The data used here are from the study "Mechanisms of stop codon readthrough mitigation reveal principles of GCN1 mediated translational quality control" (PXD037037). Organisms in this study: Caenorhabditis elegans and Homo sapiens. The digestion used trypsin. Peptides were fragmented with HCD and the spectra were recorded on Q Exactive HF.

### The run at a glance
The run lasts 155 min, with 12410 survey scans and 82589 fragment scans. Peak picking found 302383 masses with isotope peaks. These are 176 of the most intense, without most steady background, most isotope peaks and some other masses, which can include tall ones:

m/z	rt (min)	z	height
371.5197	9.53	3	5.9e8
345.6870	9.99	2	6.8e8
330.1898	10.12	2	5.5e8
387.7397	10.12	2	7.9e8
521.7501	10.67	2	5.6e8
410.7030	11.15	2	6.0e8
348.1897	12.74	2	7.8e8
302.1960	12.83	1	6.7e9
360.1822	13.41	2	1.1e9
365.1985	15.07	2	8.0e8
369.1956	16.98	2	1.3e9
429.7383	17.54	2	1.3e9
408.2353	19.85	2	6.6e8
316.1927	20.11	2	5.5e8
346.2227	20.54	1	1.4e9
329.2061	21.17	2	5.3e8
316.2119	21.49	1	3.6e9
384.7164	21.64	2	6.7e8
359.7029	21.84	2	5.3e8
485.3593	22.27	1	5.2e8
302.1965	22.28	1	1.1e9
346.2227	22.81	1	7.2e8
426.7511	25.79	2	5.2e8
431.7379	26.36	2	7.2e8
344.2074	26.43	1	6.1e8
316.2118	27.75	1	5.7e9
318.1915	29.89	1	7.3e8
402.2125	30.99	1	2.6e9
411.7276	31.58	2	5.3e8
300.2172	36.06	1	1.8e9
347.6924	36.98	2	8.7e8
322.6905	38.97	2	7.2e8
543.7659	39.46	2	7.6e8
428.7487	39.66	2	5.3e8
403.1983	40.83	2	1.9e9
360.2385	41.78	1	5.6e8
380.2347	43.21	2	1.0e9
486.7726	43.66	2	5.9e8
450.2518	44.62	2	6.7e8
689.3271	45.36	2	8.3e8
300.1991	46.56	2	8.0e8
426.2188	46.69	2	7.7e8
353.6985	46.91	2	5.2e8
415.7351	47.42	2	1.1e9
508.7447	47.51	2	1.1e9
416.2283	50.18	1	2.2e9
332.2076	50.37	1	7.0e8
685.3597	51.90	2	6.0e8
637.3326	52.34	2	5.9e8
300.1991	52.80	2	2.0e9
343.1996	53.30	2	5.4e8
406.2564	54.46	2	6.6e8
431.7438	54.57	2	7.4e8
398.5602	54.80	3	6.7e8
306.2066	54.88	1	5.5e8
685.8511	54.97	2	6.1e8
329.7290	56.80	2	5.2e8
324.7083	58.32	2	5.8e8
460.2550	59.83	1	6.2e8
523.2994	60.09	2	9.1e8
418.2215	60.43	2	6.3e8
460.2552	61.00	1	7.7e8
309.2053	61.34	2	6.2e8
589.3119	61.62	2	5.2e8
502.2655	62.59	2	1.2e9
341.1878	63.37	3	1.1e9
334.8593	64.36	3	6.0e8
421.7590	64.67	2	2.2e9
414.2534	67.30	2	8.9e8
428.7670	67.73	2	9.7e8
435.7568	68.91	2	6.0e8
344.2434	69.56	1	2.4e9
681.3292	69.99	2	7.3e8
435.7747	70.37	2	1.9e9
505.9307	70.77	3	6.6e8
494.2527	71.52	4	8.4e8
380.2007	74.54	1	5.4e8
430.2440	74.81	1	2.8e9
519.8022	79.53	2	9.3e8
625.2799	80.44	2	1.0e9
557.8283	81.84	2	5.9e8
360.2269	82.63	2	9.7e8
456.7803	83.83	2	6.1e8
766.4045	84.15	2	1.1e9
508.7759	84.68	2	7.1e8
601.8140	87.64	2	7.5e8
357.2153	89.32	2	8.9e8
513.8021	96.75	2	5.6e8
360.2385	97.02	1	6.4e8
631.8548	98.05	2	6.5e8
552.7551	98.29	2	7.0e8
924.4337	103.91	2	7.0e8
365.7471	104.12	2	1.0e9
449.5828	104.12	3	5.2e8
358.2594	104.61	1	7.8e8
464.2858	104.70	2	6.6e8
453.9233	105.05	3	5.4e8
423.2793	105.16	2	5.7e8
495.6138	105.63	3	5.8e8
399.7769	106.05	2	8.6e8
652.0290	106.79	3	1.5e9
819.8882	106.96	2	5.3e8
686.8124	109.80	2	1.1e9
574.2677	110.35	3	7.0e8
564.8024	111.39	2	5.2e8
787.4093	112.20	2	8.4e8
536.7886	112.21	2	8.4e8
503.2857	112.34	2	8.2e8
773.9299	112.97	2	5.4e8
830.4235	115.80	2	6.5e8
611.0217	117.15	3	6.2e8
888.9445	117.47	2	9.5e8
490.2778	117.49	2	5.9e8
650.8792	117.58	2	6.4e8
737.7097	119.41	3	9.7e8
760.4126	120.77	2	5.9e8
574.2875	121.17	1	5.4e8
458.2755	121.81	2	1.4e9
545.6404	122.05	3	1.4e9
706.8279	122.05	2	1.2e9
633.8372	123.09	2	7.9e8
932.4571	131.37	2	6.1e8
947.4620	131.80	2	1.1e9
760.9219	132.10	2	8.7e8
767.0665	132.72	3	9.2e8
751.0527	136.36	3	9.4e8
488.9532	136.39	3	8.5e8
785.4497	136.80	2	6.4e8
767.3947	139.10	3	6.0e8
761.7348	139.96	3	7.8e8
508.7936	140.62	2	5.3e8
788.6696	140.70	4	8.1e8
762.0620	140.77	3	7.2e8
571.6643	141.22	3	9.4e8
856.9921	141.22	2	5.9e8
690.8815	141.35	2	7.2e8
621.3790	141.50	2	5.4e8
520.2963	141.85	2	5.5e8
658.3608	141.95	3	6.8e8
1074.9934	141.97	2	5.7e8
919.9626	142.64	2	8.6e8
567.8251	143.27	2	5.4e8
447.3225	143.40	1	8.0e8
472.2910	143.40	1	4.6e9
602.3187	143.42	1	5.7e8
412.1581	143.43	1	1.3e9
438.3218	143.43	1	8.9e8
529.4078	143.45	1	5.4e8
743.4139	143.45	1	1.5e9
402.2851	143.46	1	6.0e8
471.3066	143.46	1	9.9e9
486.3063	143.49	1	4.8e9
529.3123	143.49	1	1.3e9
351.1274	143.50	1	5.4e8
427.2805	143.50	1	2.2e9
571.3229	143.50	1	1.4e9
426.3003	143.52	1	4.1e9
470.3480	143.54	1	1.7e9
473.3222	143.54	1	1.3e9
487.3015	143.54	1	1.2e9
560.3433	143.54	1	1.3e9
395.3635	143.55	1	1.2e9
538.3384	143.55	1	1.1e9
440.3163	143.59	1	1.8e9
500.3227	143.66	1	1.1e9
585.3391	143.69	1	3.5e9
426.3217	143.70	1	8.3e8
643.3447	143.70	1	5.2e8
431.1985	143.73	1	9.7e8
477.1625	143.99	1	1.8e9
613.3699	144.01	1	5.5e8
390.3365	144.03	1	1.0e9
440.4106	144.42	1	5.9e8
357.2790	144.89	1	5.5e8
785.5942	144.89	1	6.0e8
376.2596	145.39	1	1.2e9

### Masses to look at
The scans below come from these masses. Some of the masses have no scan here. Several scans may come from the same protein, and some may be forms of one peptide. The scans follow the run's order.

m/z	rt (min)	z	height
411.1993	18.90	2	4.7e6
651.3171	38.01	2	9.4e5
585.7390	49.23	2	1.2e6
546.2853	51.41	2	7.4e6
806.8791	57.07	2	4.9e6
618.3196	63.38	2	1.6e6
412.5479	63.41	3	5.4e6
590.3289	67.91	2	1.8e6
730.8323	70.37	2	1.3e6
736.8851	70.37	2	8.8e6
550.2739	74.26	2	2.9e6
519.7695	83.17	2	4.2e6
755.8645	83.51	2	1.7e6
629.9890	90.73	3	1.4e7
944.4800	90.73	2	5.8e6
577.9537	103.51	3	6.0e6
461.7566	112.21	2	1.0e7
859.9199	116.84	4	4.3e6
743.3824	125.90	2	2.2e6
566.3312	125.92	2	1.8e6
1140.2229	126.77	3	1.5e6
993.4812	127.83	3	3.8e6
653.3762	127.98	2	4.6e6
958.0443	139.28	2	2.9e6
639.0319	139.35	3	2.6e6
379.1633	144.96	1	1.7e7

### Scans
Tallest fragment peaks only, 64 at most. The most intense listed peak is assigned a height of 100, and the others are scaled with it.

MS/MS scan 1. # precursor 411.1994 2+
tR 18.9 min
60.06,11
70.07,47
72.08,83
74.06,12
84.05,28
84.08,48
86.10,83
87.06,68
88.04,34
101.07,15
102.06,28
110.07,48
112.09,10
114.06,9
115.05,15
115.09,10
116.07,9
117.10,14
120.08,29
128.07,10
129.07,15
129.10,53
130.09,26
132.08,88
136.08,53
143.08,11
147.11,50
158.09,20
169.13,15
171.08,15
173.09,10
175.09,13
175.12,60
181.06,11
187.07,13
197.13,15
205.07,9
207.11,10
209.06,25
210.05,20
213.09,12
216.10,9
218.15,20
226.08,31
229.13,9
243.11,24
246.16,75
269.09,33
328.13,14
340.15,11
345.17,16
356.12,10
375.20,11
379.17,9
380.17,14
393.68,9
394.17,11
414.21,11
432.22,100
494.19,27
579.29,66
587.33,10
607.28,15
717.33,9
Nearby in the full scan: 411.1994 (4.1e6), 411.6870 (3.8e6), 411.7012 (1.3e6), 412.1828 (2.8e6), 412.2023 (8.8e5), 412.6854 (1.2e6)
Rank 1: NQFGEAR
Estimated probability: 0.99
Interpreted peaks: 175.12 = y1 | 246.16 = y2 | 375.20 = y3 | 432.22 = y4 | 579.29 = y5 | 243.11 = b2 | 158.09 = y1-NH3 | 229.13 = y2-NH3 | 414.21 = y4-H2O | 345.17 = y6-H2O²⁺ | 226.08 = b2-NH3 | 87.06 = a1 | 84.05 = imm(E-H2O) | 101.07 = imm(Q) | 102.06 = imm(E) | 112.09 = imm(R-NH3) | 120.08 = imm(F)

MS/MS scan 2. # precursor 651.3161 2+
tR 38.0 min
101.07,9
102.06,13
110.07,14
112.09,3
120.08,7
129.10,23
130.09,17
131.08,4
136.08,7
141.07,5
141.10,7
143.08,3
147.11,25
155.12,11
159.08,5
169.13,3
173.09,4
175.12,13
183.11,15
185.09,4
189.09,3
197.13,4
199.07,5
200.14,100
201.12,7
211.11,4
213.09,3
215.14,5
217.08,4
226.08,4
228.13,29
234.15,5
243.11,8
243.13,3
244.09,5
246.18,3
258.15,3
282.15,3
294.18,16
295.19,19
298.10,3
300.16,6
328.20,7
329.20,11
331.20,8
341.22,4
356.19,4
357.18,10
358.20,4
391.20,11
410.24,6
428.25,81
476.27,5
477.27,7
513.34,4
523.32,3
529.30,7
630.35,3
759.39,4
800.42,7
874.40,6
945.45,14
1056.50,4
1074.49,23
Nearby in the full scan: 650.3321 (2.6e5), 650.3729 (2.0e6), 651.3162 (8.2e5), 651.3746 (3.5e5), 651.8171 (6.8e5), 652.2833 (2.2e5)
Rank 1: NIEADETTPPSK
Estimated probability: 0.99
Interpreted peaks: 147.11 = y1 | 234.15 = y2 | 331.20 = y3 | 428.25 = y4 | 529.30 = y5 | 630.35 = y6 | 759.39 = y7 | 945.45 = y9 | 1074.49 = y10 | 228.13 = b2 | 357.18 = b3 | 129.10 = y1-H2O | 130.09 = y1-NH3 | 410.24 = y4-H2O | 211.11 = b2-NH3 | 200.14 = a2 | 185.09 = int(PS) | 215.14 = int(IE-CO) | 243.13 = int(IE) | 282.15 = int(PPS) | 300.16 = int(TTP) | 102.06 = imm(E)

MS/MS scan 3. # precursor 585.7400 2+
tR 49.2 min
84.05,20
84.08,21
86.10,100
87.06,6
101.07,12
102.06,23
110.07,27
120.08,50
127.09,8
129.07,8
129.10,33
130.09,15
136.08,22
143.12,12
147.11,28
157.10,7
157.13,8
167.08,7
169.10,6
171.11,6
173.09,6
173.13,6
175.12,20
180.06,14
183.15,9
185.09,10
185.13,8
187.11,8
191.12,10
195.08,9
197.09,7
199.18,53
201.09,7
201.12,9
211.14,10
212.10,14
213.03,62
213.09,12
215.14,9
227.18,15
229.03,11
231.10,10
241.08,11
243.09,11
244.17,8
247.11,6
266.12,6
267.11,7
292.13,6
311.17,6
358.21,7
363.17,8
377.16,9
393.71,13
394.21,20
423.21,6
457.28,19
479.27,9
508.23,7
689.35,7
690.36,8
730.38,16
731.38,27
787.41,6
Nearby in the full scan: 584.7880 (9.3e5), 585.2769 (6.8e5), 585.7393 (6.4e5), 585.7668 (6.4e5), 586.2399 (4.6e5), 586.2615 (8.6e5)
Rank 1: unknown

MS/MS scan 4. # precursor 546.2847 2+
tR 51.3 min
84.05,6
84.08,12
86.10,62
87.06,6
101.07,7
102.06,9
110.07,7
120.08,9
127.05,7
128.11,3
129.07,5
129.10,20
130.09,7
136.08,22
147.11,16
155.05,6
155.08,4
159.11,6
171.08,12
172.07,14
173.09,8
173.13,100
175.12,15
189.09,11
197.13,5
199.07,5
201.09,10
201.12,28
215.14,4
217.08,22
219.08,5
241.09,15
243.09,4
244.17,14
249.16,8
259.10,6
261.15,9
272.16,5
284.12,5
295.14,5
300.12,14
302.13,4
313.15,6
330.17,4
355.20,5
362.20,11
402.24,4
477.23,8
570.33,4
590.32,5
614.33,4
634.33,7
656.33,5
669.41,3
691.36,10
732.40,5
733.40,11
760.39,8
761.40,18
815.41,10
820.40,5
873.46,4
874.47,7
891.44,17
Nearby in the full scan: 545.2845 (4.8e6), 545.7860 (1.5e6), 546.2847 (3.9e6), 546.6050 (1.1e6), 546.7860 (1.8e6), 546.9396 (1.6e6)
Rank 1: SIAETLDTNK
Estimated probability: 0.99
Interpreted peaks: 147.11 = y1 | 261.15 = y2 | 362.20 = y3 | 477.23 = y4 | 590.32 = y5 | 691.36 = y6 | 820.40 = y7 | 891.44 = y8 | 201.12 = b2 | 272.16 = b3 | 129.10 = y1-H2O | 130.09 = y1-NH3 | 173.13 = a2 | 244.17 = a3 | 173.09 = int(AE-CO) | 189.09 = int(DT-CO) | 197.13 = int(TL-H2O) | 199.07 = int(DT-H2O) | 201.09 = int(AE) | 215.14 = int(TL) | 217.08 = int(DT) | 284.12 = int(AET-H2O) | 302.13 = int(AET) | 330.17 = int(TLD) | 84.05 = imm(E-H2O) | 84.08 = imm(K-NH3) | 86.10 = imm(L/I) | 87.06 = imm(N) | 102.06 = imm(E)

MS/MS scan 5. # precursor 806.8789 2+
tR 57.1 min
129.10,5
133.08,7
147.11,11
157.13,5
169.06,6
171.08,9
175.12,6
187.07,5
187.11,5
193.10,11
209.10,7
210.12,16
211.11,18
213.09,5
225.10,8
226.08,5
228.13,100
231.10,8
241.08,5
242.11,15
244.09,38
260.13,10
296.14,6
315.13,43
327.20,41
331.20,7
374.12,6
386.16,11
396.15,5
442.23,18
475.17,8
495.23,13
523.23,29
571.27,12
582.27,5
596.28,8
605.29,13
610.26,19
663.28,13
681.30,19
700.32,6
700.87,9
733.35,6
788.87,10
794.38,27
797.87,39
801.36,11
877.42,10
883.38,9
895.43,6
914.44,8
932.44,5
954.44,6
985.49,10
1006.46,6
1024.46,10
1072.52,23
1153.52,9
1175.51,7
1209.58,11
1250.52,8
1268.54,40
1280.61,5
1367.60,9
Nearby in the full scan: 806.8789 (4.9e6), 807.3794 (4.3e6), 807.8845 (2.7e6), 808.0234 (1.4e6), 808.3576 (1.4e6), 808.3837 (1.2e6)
Rank 1: GQEHEMDGQLIEAR
Estimated probability: 0.60
Interpreted peaks: 175.12 = y1 | 315.13 = b3 | 1367.60 = b12 | 442.23 = y8-H2O²⁺ | 1280.61 = y11-H2O | 169.06 = b2-NH3 | 797.87 = prec-H2O²⁺

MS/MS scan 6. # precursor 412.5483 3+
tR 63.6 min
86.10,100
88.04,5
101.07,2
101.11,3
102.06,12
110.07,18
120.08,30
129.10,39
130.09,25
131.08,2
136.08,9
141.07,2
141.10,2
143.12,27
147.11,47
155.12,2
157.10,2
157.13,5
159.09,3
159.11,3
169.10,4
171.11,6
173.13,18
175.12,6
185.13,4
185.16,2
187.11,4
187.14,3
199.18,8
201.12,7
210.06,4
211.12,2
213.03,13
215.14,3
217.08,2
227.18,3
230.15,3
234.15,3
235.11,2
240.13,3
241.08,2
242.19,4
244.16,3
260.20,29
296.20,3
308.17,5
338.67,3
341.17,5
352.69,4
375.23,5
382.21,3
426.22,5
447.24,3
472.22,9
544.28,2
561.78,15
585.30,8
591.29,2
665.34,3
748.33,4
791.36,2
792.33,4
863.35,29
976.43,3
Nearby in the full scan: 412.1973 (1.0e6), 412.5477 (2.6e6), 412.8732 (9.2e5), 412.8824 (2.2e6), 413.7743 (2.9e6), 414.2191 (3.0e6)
Rank 1: IAREDFEDLK
Estimated probability: 0.95
Interpreted peaks: 147.11 = y1 | 260.20 = y2 | 375.23 = y3 | 561.78 = y9²⁺ | 185.13 = b2 | 585.30 = b5 | 976.43 = b8 | 129.10 = y1-H2O | 130.09 = y1-NH3 | 242.19 = y2-H2O | 157.13 = a2 | 472.22 = int(ARED) | 86.10 = imm(L/I) | 88.04 = imm(D) | 101.11 = imm(K) | 102.06 = imm(E) | 120.08 = imm(F)

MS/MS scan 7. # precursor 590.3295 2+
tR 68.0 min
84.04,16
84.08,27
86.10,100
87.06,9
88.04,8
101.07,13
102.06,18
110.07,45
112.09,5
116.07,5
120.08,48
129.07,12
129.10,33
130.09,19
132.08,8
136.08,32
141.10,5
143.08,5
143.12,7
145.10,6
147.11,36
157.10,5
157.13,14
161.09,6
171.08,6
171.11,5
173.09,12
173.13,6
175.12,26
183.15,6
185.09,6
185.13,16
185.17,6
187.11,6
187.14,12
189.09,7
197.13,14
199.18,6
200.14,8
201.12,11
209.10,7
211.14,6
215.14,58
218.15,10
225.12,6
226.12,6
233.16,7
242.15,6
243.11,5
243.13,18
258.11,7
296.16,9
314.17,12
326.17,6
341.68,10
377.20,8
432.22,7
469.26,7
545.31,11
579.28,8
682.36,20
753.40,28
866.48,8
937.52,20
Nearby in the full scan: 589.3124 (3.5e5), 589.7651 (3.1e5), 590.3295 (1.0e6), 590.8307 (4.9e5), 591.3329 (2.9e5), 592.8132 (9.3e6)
Rank 1: EIALAHLQER
Estimated probability: 0.99
Interpreted peaks: 175.12 = y1 | 432.22 = y3 | 545.31 = y4 | 682.36 = y5 | 341.68 = y5²⁺ | 753.40 = y6 | 377.20 = y6²⁺ | 866.48 = y7 | 937.52 = y8 | 469.26 = y8²⁺ | 243.13 = b2 | 314.17 = b3 | 225.12 = b2-H2O | 296.16 = b3-H2O | 102.06 = a1 | 215.14 = a2 | 157.13 = int(IA-CO) | 185.13 = int(IA) | 209.10 = int(AH) | 242.15 = int(LQ) | 258.11 = int(QE) | 84.04 = imm(E-H2O) | 86.10 = imm(L/I) | 101.07 = imm(Q) | 110.07 = imm(H) | 112.09 = imm(R-NH3)

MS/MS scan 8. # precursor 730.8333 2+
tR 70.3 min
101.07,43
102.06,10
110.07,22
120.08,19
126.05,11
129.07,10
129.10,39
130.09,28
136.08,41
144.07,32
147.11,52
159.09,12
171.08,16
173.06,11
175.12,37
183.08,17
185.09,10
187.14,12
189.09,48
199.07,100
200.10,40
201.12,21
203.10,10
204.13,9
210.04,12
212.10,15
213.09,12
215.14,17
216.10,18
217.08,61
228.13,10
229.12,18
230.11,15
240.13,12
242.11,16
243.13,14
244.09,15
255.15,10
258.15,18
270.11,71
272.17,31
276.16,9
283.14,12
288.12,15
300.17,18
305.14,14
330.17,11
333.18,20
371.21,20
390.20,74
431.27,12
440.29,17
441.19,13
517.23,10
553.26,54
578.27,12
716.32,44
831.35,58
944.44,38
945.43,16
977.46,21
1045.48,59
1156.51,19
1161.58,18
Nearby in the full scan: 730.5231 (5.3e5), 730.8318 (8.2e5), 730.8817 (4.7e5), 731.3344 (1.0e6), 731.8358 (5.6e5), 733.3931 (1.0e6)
Rank 1: DTAQTLDYYGGEK
Estimated probability: 0.99
Interpreted peaks: 147.11 = y1 | 276.16 = y2 | 333.18 = y3 | 390.20 = y4 | 553.26 = y5 | 716.32 = y6 | 831.35 = y7 | 944.44 = y8 | 1045.48 = y9 | 217.08 = b2 | 288.12 = b3 | 129.10 = y1-H2O | 130.09 = y1-NH3 | 258.15 = y2-H2O | 1156.51 = y10-NH3 | 578.27 = y10-H2O²⁺ | 199.07 = b2-H2O | 270.11 = b3-H2O | 189.09 = a2 | 187.14 = int(TL-CO) | 200.10 = int(AQ) | 201.12 = int(LD-CO) | 212.10 = int(QT-H2O) | 215.14 = int(TL) | 229.12 = int(LD) | 230.11 = int(QT) | 244.09 = int(GGE) | 330.17 = int(TLD) | 101.07 = imm(Q) | 102.06 = imm(E) | 136.08 = imm(Y)

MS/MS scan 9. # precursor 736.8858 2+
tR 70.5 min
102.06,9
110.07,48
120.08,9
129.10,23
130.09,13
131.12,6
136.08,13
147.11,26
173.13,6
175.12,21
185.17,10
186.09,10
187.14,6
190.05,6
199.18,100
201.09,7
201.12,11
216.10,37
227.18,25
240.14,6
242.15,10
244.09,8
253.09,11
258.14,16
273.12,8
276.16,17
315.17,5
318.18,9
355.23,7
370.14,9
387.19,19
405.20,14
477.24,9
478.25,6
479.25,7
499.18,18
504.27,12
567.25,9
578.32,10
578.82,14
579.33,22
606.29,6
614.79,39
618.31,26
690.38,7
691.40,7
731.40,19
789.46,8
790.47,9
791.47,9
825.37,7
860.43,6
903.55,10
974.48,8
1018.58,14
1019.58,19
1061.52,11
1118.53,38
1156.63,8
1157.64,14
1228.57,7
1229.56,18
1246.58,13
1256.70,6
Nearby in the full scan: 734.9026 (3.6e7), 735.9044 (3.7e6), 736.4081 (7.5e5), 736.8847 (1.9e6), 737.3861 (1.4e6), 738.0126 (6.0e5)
Rank 1: LIQGSNELNVEEK
Estimated probability: 0.99
Interpreted peaks: 147.11 = y1 | 276.16 = y2 | 405.20 = y3 | 504.27 = y4 | 618.31 = y5 | 731.40 = y6 | 860.43 = y7 | 974.48 = y8 | 1118.53 = y10 | 1246.58 = y11 | 227.18 = b2 | 355.23 = b3 | 129.10 = y1-H2O | 130.09 = y1-NH3 | 258.14 = y2-H2O | 387.19 = y3-H2O | 1229.56 = y11-NH3 | 614.79 = y11-H2O²⁺ | 199.18 = a2 | 186.09 = int(QG) | 216.10 = int(NE-CO) | 242.15 = int(IQ) | 244.09 = int(NE) | 273.12 = int(QGS) | 102.06 = imm(E)

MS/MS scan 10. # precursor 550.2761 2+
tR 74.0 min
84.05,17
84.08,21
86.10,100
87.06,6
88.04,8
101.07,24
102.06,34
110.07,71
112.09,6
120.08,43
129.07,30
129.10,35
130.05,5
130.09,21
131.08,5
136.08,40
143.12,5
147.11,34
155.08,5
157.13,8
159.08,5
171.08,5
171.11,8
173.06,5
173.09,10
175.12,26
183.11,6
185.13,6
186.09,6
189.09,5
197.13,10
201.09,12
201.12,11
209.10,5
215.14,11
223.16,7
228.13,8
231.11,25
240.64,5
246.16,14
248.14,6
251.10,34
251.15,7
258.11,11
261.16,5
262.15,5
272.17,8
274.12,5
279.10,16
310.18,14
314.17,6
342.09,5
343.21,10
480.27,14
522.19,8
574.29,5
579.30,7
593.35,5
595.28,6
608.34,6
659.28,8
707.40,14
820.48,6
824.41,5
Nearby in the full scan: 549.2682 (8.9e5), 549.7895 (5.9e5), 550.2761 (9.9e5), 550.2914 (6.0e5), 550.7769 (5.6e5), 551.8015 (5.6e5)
Rank 1: QFDTANLYK
Estimated probability: 0.99
Interpreted peaks: 147.11 = y1 | 310.18 = y2 | 608.34 = y5 | 824.41 = y7 | 129.10 = y1-H2O | 130.09 = y1-NH3 | 659.28 = b6-H2O | 101.07 = a1 | 248.14 = a2 | 84.05 = imm(Q-NH3) | 84.08 = imm(K-NH3) | 86.10 = imm(L/I) | 87.06 = imm(N) | 88.04 = imm(D) | 120.08 = imm(F) | 136.08 = imm(Y)

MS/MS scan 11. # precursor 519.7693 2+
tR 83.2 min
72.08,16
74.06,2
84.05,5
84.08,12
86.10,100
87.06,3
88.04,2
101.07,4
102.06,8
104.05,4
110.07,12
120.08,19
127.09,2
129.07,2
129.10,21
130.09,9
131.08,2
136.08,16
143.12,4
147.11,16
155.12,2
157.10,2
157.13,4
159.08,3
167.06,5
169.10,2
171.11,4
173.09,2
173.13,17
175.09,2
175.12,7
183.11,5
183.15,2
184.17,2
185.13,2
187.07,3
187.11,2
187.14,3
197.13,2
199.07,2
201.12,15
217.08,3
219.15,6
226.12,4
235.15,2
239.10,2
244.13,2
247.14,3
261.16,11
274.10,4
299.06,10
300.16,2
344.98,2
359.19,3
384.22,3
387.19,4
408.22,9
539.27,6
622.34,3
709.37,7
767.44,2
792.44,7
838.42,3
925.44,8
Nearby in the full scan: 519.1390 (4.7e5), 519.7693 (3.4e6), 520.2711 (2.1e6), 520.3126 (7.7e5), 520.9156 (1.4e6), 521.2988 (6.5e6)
Rank 1: ISEGLMFNK
Estimated probability: 0.99
Interpreted peaks: 147.11 = y1 | 261.16 = y2 | 408.22 = y3 | 539.27 = y4 | 709.37 = y6 | 838.42 = y7 | 925.44 = y8 | 201.12 = b2 | 387.19 = b4 | 129.10 = y1-H2O | 130.09 = y1-NH3 | 244.13 = y2-NH3 | 183.11 = b2-H2O | 173.13 = a2 | 359.19 = a4 | 143.12 = int(GL-CO) | 159.08 = int(EG-CO) | 171.11 = int(GL) | 187.07 = int(EG) | 199.07 = int(SE-H2O) | 217.08 = int(SE) | 274.10 = int(SEG) | 300.16 = int(EGL) | 84.05 = imm(E-H2O) | 84.08 = imm(K-NH3) | 86.10 = imm(L/I) | 87.06 = imm(N) | 102.06 = imm(E) | 104.05 = imm(M) | 120.08 = imm(F)

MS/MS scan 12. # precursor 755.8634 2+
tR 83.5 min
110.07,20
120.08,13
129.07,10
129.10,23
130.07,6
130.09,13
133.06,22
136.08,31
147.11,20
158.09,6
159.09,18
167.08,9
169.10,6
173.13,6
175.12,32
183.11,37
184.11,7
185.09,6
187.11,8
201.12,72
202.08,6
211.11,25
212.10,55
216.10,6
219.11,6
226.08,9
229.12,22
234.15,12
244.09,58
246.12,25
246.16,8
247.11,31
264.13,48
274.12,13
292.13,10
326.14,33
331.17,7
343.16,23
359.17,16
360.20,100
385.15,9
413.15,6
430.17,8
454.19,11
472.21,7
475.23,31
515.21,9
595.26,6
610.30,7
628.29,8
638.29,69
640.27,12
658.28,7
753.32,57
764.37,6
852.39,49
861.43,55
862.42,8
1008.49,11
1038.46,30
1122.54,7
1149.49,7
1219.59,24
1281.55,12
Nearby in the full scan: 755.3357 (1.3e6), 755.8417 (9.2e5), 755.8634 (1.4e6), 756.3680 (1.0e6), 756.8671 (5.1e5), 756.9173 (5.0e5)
Rank 1: QYPNFPSSNEISK
Estimated probability: 0.99
Interpreted peaks: 147.11 = y1 | 234.15 = y2 | 764.37 = y7 | 861.43 = y8 | 1008.49 = y9 | 1122.54 = y10 | 1219.59 = y11 | 610.30 = y11²⁺ | 292.13 = b2 | 129.10 = y1-H2O | 130.09 = y1-NH3 | 274.12 = b2-H2O | 264.13 = a2 | 359.17 = int(PNF) | 515.21 = int(PSSNE) | 120.08 = imm(F) | 136.08 = imm(Y)

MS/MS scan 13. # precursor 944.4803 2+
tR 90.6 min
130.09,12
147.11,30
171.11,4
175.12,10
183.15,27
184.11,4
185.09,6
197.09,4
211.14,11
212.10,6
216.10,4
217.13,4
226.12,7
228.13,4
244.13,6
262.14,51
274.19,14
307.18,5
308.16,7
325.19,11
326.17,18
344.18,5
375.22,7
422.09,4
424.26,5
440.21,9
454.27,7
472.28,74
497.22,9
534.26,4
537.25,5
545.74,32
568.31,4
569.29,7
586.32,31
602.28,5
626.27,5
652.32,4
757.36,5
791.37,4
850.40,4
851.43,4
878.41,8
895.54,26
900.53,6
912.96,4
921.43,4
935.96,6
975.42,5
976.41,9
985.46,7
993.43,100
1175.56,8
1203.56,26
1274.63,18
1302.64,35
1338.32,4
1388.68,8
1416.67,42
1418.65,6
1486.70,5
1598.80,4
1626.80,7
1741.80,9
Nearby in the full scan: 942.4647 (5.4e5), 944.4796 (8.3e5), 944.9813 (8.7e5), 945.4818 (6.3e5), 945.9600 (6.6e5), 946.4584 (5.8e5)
Rank 1: RFTESQEDPLVNPIDK
Estimated probability: 0.99
Interpreted peaks: 147.11 = y1 | 262.14 = y2 | 375.22 = y3 | 472.28 = y4 | 586.32 = y5 | 895.54 = y8 | 534.26 = b4 | 878.41 = b7 | 993.43 = b8 | 497.22 = b8²⁺ | 545.74 = b9²⁺ | 1203.56 = b10 | 602.28 = b10²⁺ | 1302.64 = b11 | 1416.67 = b12 | 757.36 = b13²⁺ | 1626.80 = b14 | 130.09 = y1-NH3 | 244.13 = y2-H2O | 454.27 = y4-H2O | 568.31 = y5-H2O | 569.29 = y5-NH3 | 975.42 = b8-H2O | 976.41 = b8-NH3 | 1175.56 = a10 | 1274.63 = a11 | 1388.68 = a12 | 935.96 = prec-NH3²⁺ | 183.15 = int(PL-CO) | 184.11 = int(NP-CO) | 211.14 = int(PL) | 212.10 = int(NP) | 216.10 = int(SQ) | 325.19 = int(NPI) | 326.17 = int(DPL) | 424.26 = int(PLVN) | 440.21 = int(NPID)

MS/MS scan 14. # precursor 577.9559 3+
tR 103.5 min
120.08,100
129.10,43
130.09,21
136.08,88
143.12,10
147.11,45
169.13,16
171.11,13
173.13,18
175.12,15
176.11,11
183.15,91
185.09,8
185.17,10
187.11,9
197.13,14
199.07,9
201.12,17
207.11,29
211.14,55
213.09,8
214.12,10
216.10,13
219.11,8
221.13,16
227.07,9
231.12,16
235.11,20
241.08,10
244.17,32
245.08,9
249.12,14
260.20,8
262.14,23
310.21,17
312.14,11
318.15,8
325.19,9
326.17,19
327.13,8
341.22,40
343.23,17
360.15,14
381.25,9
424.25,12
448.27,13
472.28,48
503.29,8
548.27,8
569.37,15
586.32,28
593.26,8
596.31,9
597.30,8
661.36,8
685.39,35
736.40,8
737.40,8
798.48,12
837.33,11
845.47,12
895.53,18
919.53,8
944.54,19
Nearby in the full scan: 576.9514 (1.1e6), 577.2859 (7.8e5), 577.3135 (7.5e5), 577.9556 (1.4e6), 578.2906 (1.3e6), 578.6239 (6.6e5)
Against scan 13, the neutral mass is about 156.10 Da lighter. The peaks in common include scan 13's y1, y2, y4, y5 and y8. Moved by the same mass: that scan's b8 to 837.33 (b7 here).
Rank 1: FTESQEDPLVNPIDK
Estimated probability: 0.99
Interpreted peaks: 147.11 = y1 | 262.14 = y2 | 472.28 = y4 | 586.32 = y5 | 685.39 = y6 | 798.48 = y7 | 895.53 = y8 | 448.27 = y8²⁺ | 249.12 = b2 | 593.26 = b5 | 837.33 = b7 | 129.10 = y1-H2O | 130.09 = y1-NH3 | 231.12 = b2-H2O | 360.15 = b3-H2O | 221.13 = a2 | 310.21 = int(PLV) | 325.19 = int(NPI) | 326.17 = int(DPL) | 424.25 = int(PLVN) | 120.08 = imm(F)

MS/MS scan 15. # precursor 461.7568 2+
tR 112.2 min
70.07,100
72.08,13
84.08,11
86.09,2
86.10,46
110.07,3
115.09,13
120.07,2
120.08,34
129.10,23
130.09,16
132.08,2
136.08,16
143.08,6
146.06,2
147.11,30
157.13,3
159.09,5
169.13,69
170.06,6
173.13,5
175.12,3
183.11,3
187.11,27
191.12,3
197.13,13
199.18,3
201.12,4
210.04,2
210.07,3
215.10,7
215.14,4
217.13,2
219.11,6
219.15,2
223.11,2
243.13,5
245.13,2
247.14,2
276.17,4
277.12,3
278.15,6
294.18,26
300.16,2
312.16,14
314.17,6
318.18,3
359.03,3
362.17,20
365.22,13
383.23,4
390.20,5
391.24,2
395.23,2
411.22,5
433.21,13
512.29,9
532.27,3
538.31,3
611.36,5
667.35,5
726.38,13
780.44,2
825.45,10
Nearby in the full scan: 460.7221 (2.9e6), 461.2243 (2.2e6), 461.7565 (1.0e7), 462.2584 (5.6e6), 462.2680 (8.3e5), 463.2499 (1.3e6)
Rank 1: AAIEFLMK
Estimated probability: 0.95
Interpreted peaks: 147.11 = y1 | 278.15 = y2 | 391.24 = y3 | 538.31 = y4 | 667.35 = y5 | 780.44 = y6 | 143.08 = b2 | 532.27 = b5 | 129.10 = y1-H2O | 130.09 = y1-NH3 | 115.09 = a2 | 314.17 = int(AIE) | 390.20 = int(IEF) | 84.08 = imm(K-NH3) | 86.10 = imm(L/I) | 120.08 = imm(F)
Likely co-fragmented peptide: PVDVFAFK (2+), giving 197.13 = b2 | 294.18 = y2 | 312.16 = b3 | 365.22 = y3 | 411.22 = b4 | 512.29 = y4 | 611.36 = y5 | 726.38 = y6 | 825.45 = y7

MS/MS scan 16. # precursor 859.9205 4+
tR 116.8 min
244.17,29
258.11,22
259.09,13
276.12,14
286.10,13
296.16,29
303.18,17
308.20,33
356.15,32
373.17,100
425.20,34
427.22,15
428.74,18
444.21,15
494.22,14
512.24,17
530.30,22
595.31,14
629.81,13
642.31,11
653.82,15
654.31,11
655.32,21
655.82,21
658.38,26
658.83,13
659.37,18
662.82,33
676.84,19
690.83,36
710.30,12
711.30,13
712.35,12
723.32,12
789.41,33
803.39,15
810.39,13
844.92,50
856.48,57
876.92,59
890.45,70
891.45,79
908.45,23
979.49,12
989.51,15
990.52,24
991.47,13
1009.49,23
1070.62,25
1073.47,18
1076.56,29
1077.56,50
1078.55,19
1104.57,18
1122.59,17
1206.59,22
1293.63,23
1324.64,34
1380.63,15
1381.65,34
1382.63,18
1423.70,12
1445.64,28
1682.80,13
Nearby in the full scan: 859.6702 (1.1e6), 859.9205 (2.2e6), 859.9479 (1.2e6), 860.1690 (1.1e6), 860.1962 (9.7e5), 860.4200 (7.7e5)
Rank 1: LTNAEEHLTISDVSTAPPIPDTM[Oxidation]RQEQAPQE picked at isotope +2
Estimated probability: 0.85
Also possible: LTNAEEHLTISDVSTAPPIP[Oxidation]DTMRQEQAPQE picked at isotope +2 (0.05)
Interpreted peaks, taking the likeliest candidate: 276.12 = y2 | 373.17 = y3 | 444.21 = y4 | 1445.64 = y12 | 723.32 = y12²⁺ | 876.92 = y15²⁺ | 908.45 = b8 | 1009.49 = b9 | 1122.59 = b10 | 1324.64 = b12 | 662.82 = b12²⁺ | 1423.70 = b13 | 712.35 = b13²⁺ | 1682.80 = b16 | 890.45 = b17²⁺ | 258.11 = y2-H2O | 259.09 = y2-NH3 | 356.15 = y3-NH3 | 844.92 = y15-CH4SO²⁺ | 1380.63 = y25-NH3²⁺ | 512.24 = b5-NH3 | 991.47 = b9-H2O | 1104.57 = b10-H2O | 653.82 = b12-H2O²⁺ | 654.31 = b12-NH3²⁺ | 308.20 = int(PPI) | 427.22 = int(IPDT)

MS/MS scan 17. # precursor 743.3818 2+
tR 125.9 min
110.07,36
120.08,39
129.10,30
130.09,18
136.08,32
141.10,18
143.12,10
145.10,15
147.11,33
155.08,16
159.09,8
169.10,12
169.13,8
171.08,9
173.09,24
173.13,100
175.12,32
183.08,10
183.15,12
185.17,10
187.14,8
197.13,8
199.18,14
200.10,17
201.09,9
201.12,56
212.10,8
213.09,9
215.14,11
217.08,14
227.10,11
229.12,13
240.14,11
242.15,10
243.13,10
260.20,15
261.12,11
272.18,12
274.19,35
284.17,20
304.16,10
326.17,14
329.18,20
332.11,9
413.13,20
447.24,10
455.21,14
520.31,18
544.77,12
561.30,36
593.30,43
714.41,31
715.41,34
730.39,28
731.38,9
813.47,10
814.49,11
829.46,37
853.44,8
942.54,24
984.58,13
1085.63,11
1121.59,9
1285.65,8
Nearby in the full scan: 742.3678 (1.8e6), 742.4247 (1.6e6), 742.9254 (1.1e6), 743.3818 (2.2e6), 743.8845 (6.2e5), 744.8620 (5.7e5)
Rank 1: EADDLLVNINDVR
Estimated probability: 0.99
Interpreted peaks: 175.12 = y1 | 274.19 = y2 | 730.39 = y6 | 829.46 = y7 | 942.54 = y8 | 201.09 = b2 | 183.08 = b2-H2O | 413.13 = b4-H2O | 173.09 = a2

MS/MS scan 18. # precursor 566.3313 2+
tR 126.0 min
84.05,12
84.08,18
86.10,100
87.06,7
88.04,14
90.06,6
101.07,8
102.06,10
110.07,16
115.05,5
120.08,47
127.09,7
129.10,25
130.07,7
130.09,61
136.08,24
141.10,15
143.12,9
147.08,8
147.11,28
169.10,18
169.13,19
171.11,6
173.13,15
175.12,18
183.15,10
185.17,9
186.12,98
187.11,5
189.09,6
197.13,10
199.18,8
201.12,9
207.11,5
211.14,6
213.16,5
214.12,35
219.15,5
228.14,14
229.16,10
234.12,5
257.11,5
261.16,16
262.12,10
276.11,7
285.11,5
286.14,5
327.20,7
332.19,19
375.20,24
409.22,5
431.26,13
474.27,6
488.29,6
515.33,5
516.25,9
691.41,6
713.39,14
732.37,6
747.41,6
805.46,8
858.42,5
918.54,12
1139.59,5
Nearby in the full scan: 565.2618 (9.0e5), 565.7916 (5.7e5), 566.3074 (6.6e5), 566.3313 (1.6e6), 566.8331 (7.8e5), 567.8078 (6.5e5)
Rank 1: NVINFLVANK
Estimated probability: 0.99
Interpreted peaks: 147.11 = y1 | 261.16 = y2 | 332.19 = y3 | 431.26 = y4 | 691.41 = y6 | 805.46 = y7 | 918.54 = y8 | 214.12 = b2 | 327.20 = b3 | 129.10 = y1-H2O | 130.09 = y1-NH3 | 87.06 = a1 | 186.12 = a2 | 143.12 = int(VA-CO) | 171.11 = int(VA) | 185.17 = int(VI-CO) | 213.16 = int(VI) | 228.14 = int(IN) | 234.12 = int(NF-CO) | 262.12 = int(NF) | 375.20 = int(INF) | 474.27 = int(VINF) | 488.29 = int(INFL) | 84.08 = imm(K-NH3) | 86.10 = imm(L/I) | 120.08 = imm(F)

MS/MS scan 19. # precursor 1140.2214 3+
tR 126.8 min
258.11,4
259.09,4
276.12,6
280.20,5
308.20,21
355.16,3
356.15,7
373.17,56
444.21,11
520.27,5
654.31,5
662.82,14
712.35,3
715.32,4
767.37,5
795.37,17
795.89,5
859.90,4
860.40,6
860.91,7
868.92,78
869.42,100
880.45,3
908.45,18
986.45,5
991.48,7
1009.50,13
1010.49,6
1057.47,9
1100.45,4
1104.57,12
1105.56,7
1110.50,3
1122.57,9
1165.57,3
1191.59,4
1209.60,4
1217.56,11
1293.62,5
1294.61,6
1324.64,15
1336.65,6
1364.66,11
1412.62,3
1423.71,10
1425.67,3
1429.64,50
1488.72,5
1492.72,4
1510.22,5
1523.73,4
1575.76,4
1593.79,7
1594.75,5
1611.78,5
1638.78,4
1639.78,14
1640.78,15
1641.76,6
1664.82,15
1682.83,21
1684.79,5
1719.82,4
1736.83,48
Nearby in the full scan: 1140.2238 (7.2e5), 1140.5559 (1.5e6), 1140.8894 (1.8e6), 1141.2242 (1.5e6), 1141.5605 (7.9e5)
Rank 1: LTNAEEHLTISDVSTAPPIPDTMRQEQAPQE
Estimated probability: 0.99
Interpreted peaks: 276.12 = y2 | 373.17 = y3 | 444.21 = y4 | 1217.56 = y10 | 1429.64 = y12 | 715.32 = y12²⁺ | 1639.78 = y14 | 1736.83 = y15 | 868.92 = y15²⁺ | 1510.22 = y27²⁺ | 795.37 = b7 | 908.45 = b8 | 1009.50 = b9 | 1122.57 = b10 | 1209.60 = b11 | 1324.64 = b12 | 662.82 = b12²⁺ | 1423.71 = b13 | 712.35 = b13²⁺ | 1611.78 = b15 | 1682.83 = b16 | 1523.73 = b28²⁺ | 258.11 = y2-H2O | 259.09 = y2-NH3 | 355.16 = y3-H2O | 356.15 = y3-NH3 | 1412.62 = y12-NH3 | 1719.82 = y15-NH3 | 859.90 = y15-H2O²⁺ | 860.40 = y15-NH3²⁺ | 991.48 = b9-H2O | 1104.57 = b10-H2O | 1105.56 = b10-NH3 | 1191.59 = b11-H2O | 654.31 = b12-NH3²⁺ | 1492.72 = b14-H2O | 1593.79 = b15-H2O | 1594.75 = b15-NH3 | 1664.82 = b16-H2O | 767.37 = a7 | 880.45 = a8 | 308.20 = int(PPI) | 520.27 = int(PPIPD) | 860.91 = y15-NH3²⁺ 13C | 869.42 = y15²⁺ 13C | 1640.78 = y14 13C

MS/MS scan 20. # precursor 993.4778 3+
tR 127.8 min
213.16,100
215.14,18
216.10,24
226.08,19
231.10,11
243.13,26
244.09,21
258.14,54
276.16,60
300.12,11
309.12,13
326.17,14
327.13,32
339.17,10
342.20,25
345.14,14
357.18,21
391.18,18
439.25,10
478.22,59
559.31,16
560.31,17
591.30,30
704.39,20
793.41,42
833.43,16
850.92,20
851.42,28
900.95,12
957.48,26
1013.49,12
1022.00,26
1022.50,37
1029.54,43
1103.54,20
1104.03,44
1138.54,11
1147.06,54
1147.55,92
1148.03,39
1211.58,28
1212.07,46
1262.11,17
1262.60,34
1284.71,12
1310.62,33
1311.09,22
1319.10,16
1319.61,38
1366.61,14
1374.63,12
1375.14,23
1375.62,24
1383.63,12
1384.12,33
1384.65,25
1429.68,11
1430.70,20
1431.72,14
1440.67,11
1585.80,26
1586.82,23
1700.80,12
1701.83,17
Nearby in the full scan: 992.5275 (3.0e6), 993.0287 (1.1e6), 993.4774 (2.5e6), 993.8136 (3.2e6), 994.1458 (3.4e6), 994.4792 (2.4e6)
Rank 1: VLENTESYENVDGEDRVPVELLSDEK
Estimated probability: 0.99
Interpreted peaks: 276.16 = y2 | 391.18 = y3 | 478.22 = y4 | 591.30 = y5 | 704.39 = y6 | 833.43 = y7 | 1029.54 = y9 | 1284.71 = y11 | 1585.80 = y14 | 793.41 = y14²⁺ | 850.92 = y15²⁺ | 957.48 = y17²⁺ | 1022.00 = y18²⁺ | 1103.54 = y19²⁺ | 1147.06 = y20²⁺ | 1211.58 = y21²⁺ | 1262.11 = y22²⁺ | 1319.10 = y23²⁺ | 1383.63 = y24²⁺ | 213.16 = b2 | 342.20 = b3 | 258.14 = y2-H2O | 231.10 = y4-NH3²⁺ | 1013.49 = y18-NH3²⁺ | 1138.54 = y20-NH3²⁺ | 1310.62 = y23-NH3²⁺ | 1374.63 = y24-H2O²⁺ | 1375.14 = y24-NH3²⁺ | 1375.62 = b12-H2O | 215.14 = int(LE-CO) | 216.10 = int(NT) | 226.08 = int(EN-H2O) | 243.13 = int(LE) | 244.09 = int(EN) | 326.17 = int(PVE) | 327.13 = int(ENT-H2O) | 339.17 = int(LEN-H2O) | 345.14 = int(ENT) | 357.18 = int(LEN) | 439.25 = int(PVEL) | 851.42 = y15²⁺ 13C | 1022.50 = y18²⁺ 13C | 1212.07 = y21²⁺ 13C | 1319.61 = y23²⁺ 13C | 1384.12 = y24²⁺ 13C

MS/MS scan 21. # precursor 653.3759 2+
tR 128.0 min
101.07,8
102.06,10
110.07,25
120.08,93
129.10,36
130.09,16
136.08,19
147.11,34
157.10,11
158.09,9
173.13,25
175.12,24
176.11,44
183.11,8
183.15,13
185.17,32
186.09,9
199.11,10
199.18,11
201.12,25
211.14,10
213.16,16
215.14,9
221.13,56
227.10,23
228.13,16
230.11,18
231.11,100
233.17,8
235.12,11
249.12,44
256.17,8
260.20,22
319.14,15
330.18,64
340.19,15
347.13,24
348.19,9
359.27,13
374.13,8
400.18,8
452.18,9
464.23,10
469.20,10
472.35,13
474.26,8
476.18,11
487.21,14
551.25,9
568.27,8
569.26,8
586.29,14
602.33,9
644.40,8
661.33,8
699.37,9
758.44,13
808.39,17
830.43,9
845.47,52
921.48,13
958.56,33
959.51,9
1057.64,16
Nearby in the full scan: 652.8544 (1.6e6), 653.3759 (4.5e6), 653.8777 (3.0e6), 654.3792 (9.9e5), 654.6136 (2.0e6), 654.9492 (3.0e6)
Rank 1: FTVLSNGDLVIK
Estimated probability: 0.99
Interpreted peaks: 147.11 = y1 | 260.20 = y2 | 359.27 = y3 | 472.35 = y4 | 644.40 = y6 | 758.44 = y7 | 845.47 = y8 | 958.56 = y9 | 249.12 = b2 | 348.19 = b3 | 129.10 = y1-H2O | 130.09 = y1-NH3 | 231.11 = b2-H2O | 330.18 = b3-H2O | 221.13 = a2 | 173.13 = int(TV-CO) | 183.11 = int(TV-H2O) | 185.17 = int(VL-CO) | 201.12 = int(TV) | 213.16 = int(VL) | 374.13 = int(SNGD) | 400.18 = int(NGDL) | 120.08 = imm(F)

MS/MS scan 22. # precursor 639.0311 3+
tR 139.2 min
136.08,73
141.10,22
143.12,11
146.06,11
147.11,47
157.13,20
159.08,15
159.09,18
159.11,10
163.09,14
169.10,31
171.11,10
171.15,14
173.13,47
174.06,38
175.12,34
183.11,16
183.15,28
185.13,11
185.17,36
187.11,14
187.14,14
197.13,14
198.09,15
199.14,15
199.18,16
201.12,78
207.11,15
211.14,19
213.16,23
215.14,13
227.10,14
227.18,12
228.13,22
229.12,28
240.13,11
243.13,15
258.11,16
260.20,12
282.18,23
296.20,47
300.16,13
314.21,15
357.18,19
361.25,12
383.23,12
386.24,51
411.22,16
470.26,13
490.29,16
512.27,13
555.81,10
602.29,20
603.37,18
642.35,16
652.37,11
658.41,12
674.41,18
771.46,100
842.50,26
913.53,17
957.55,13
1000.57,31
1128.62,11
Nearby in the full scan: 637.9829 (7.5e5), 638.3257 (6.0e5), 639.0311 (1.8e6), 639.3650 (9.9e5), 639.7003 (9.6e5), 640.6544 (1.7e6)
Rank 1: LSIVTSSVQSAAPAIETLK
Estimated probability: 0.99
Interpreted peaks: 147.11 = y1 | 260.20 = y2 | 361.25 = y3 | 490.29 = y4 | 603.37 = y5 | 674.41 = y6 | 771.46 = y7 | 386.24 = y7²⁺ | 842.50 = y8 | 913.53 = y9 | 1000.57 = y10 | 1128.62 = y11 | 201.12 = b2 | 314.21 = b3 | 555.81 = y11-H2O²⁺ | 183.11 = b2-H2O | 296.20 = b3-H2O | 173.13 = a2 | 141.10 = int(AP-CO) | 157.13 = int(AI-CO) | 159.08 = int(SA) | 159.11 = int(SV-CO) | 169.10 = int(AP) | 185.13 = int(AI) | 185.17 = int(IV-CO) | 187.11 = int(SV) | 187.14 = int(TL-CO) | 197.13 = int(TL-H2O) | 213.16 = int(IV) | 215.14 = int(TL) | 228.13 = int(VQ) | 240.13 = int(AAP) | 243.13 = int(IE) | 282.18 = int(PAI) | 411.22 = int(PAIE) | 512.27 = int(PAIET)

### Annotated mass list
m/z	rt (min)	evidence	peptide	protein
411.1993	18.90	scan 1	NQFGEAR	zig-4
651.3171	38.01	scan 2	NIEADETTPPSK	smc-4
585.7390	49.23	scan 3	unknown	-
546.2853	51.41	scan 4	SIAETLDTNK	smc-4
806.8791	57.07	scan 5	GQEHEMDGQLIEAR (uncertain)	smc-4, if the peptide is right
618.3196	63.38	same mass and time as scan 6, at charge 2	IAREDFEDLK	smc-4
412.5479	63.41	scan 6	IAREDFEDLK	smc-4
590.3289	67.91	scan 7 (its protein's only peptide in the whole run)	EIALAHLQER	tag-281 (rests on one peptide)
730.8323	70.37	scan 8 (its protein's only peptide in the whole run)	DTAQTLDYYGGEK	Gamma-glutamyltranspeptidase 1 (H2L0B7) (rests on one peptide)
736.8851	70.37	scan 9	LIQGSNELNVEEK	zig-4
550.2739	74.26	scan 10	QFDTANLYK	NADP-dependent oxidoreductase domain-containing protein (Q21274)
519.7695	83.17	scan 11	ISEGLMFNK	glh-1 (or a close relative)
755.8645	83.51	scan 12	QYPNFPSSNEISK	smc-4
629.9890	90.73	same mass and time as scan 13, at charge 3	RFTESQEDPLVNPIDK	gpc-2
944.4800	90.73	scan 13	RFTESQEDPLVNPIDK	gpc-2
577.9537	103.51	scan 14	FTESQEDPLVNPIDK	gpc-2
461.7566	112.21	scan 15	AAIEFLMK	smc-4
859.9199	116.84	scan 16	LTNAEEHLTISDVSTAPPIPDTM[Oxidation]RQEQAPQE picked at isotope +2 (site uncertain)	elb-1
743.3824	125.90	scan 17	EADDLLVNINDVR	baz-2
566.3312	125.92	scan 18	NVINFLVANK	smc-4
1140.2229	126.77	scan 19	LTNAEEHLTISDVSTAPPIPDTMRQEQAPQE	elb-1
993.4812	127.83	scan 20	VLENTESYENVDGEDRVPVELLSDEK	smc-4
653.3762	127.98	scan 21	FTVLSNGDLVIK	zig-4
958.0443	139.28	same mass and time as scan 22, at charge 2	LSIVTSSVQSAAPAIETLK	smc-4
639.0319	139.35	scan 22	LSIVTSSVQSAAPAIETLK	smc-4
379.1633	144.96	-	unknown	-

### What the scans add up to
- Scans 1, 9 and 21: 3 peptides of Zwei Ig domain protein zig-4 (zig-4, G5ECB1). These scans cover residues 85-97, 206-217 and 233-239 of its 253 residues.
- Scans 2, 4, 6, 12, 15, 18, 20 and 22: 8 peptides of Structural maintenance of chromosomes protein 4 (smc-4, Q20060). These scans cover residues 310-317, 356-365, 507-516, 660-669, 831-849, 1120-1145, 1412-1424 and 1503-1514 of its 1549 residues. Scan 5 may belong here too.
- Scans 13 and 14: 2 peptides of G protein gamma domain-containing protein (gpc-2, G5ECT6). These scans cover residues 33-48 of its 62 residues.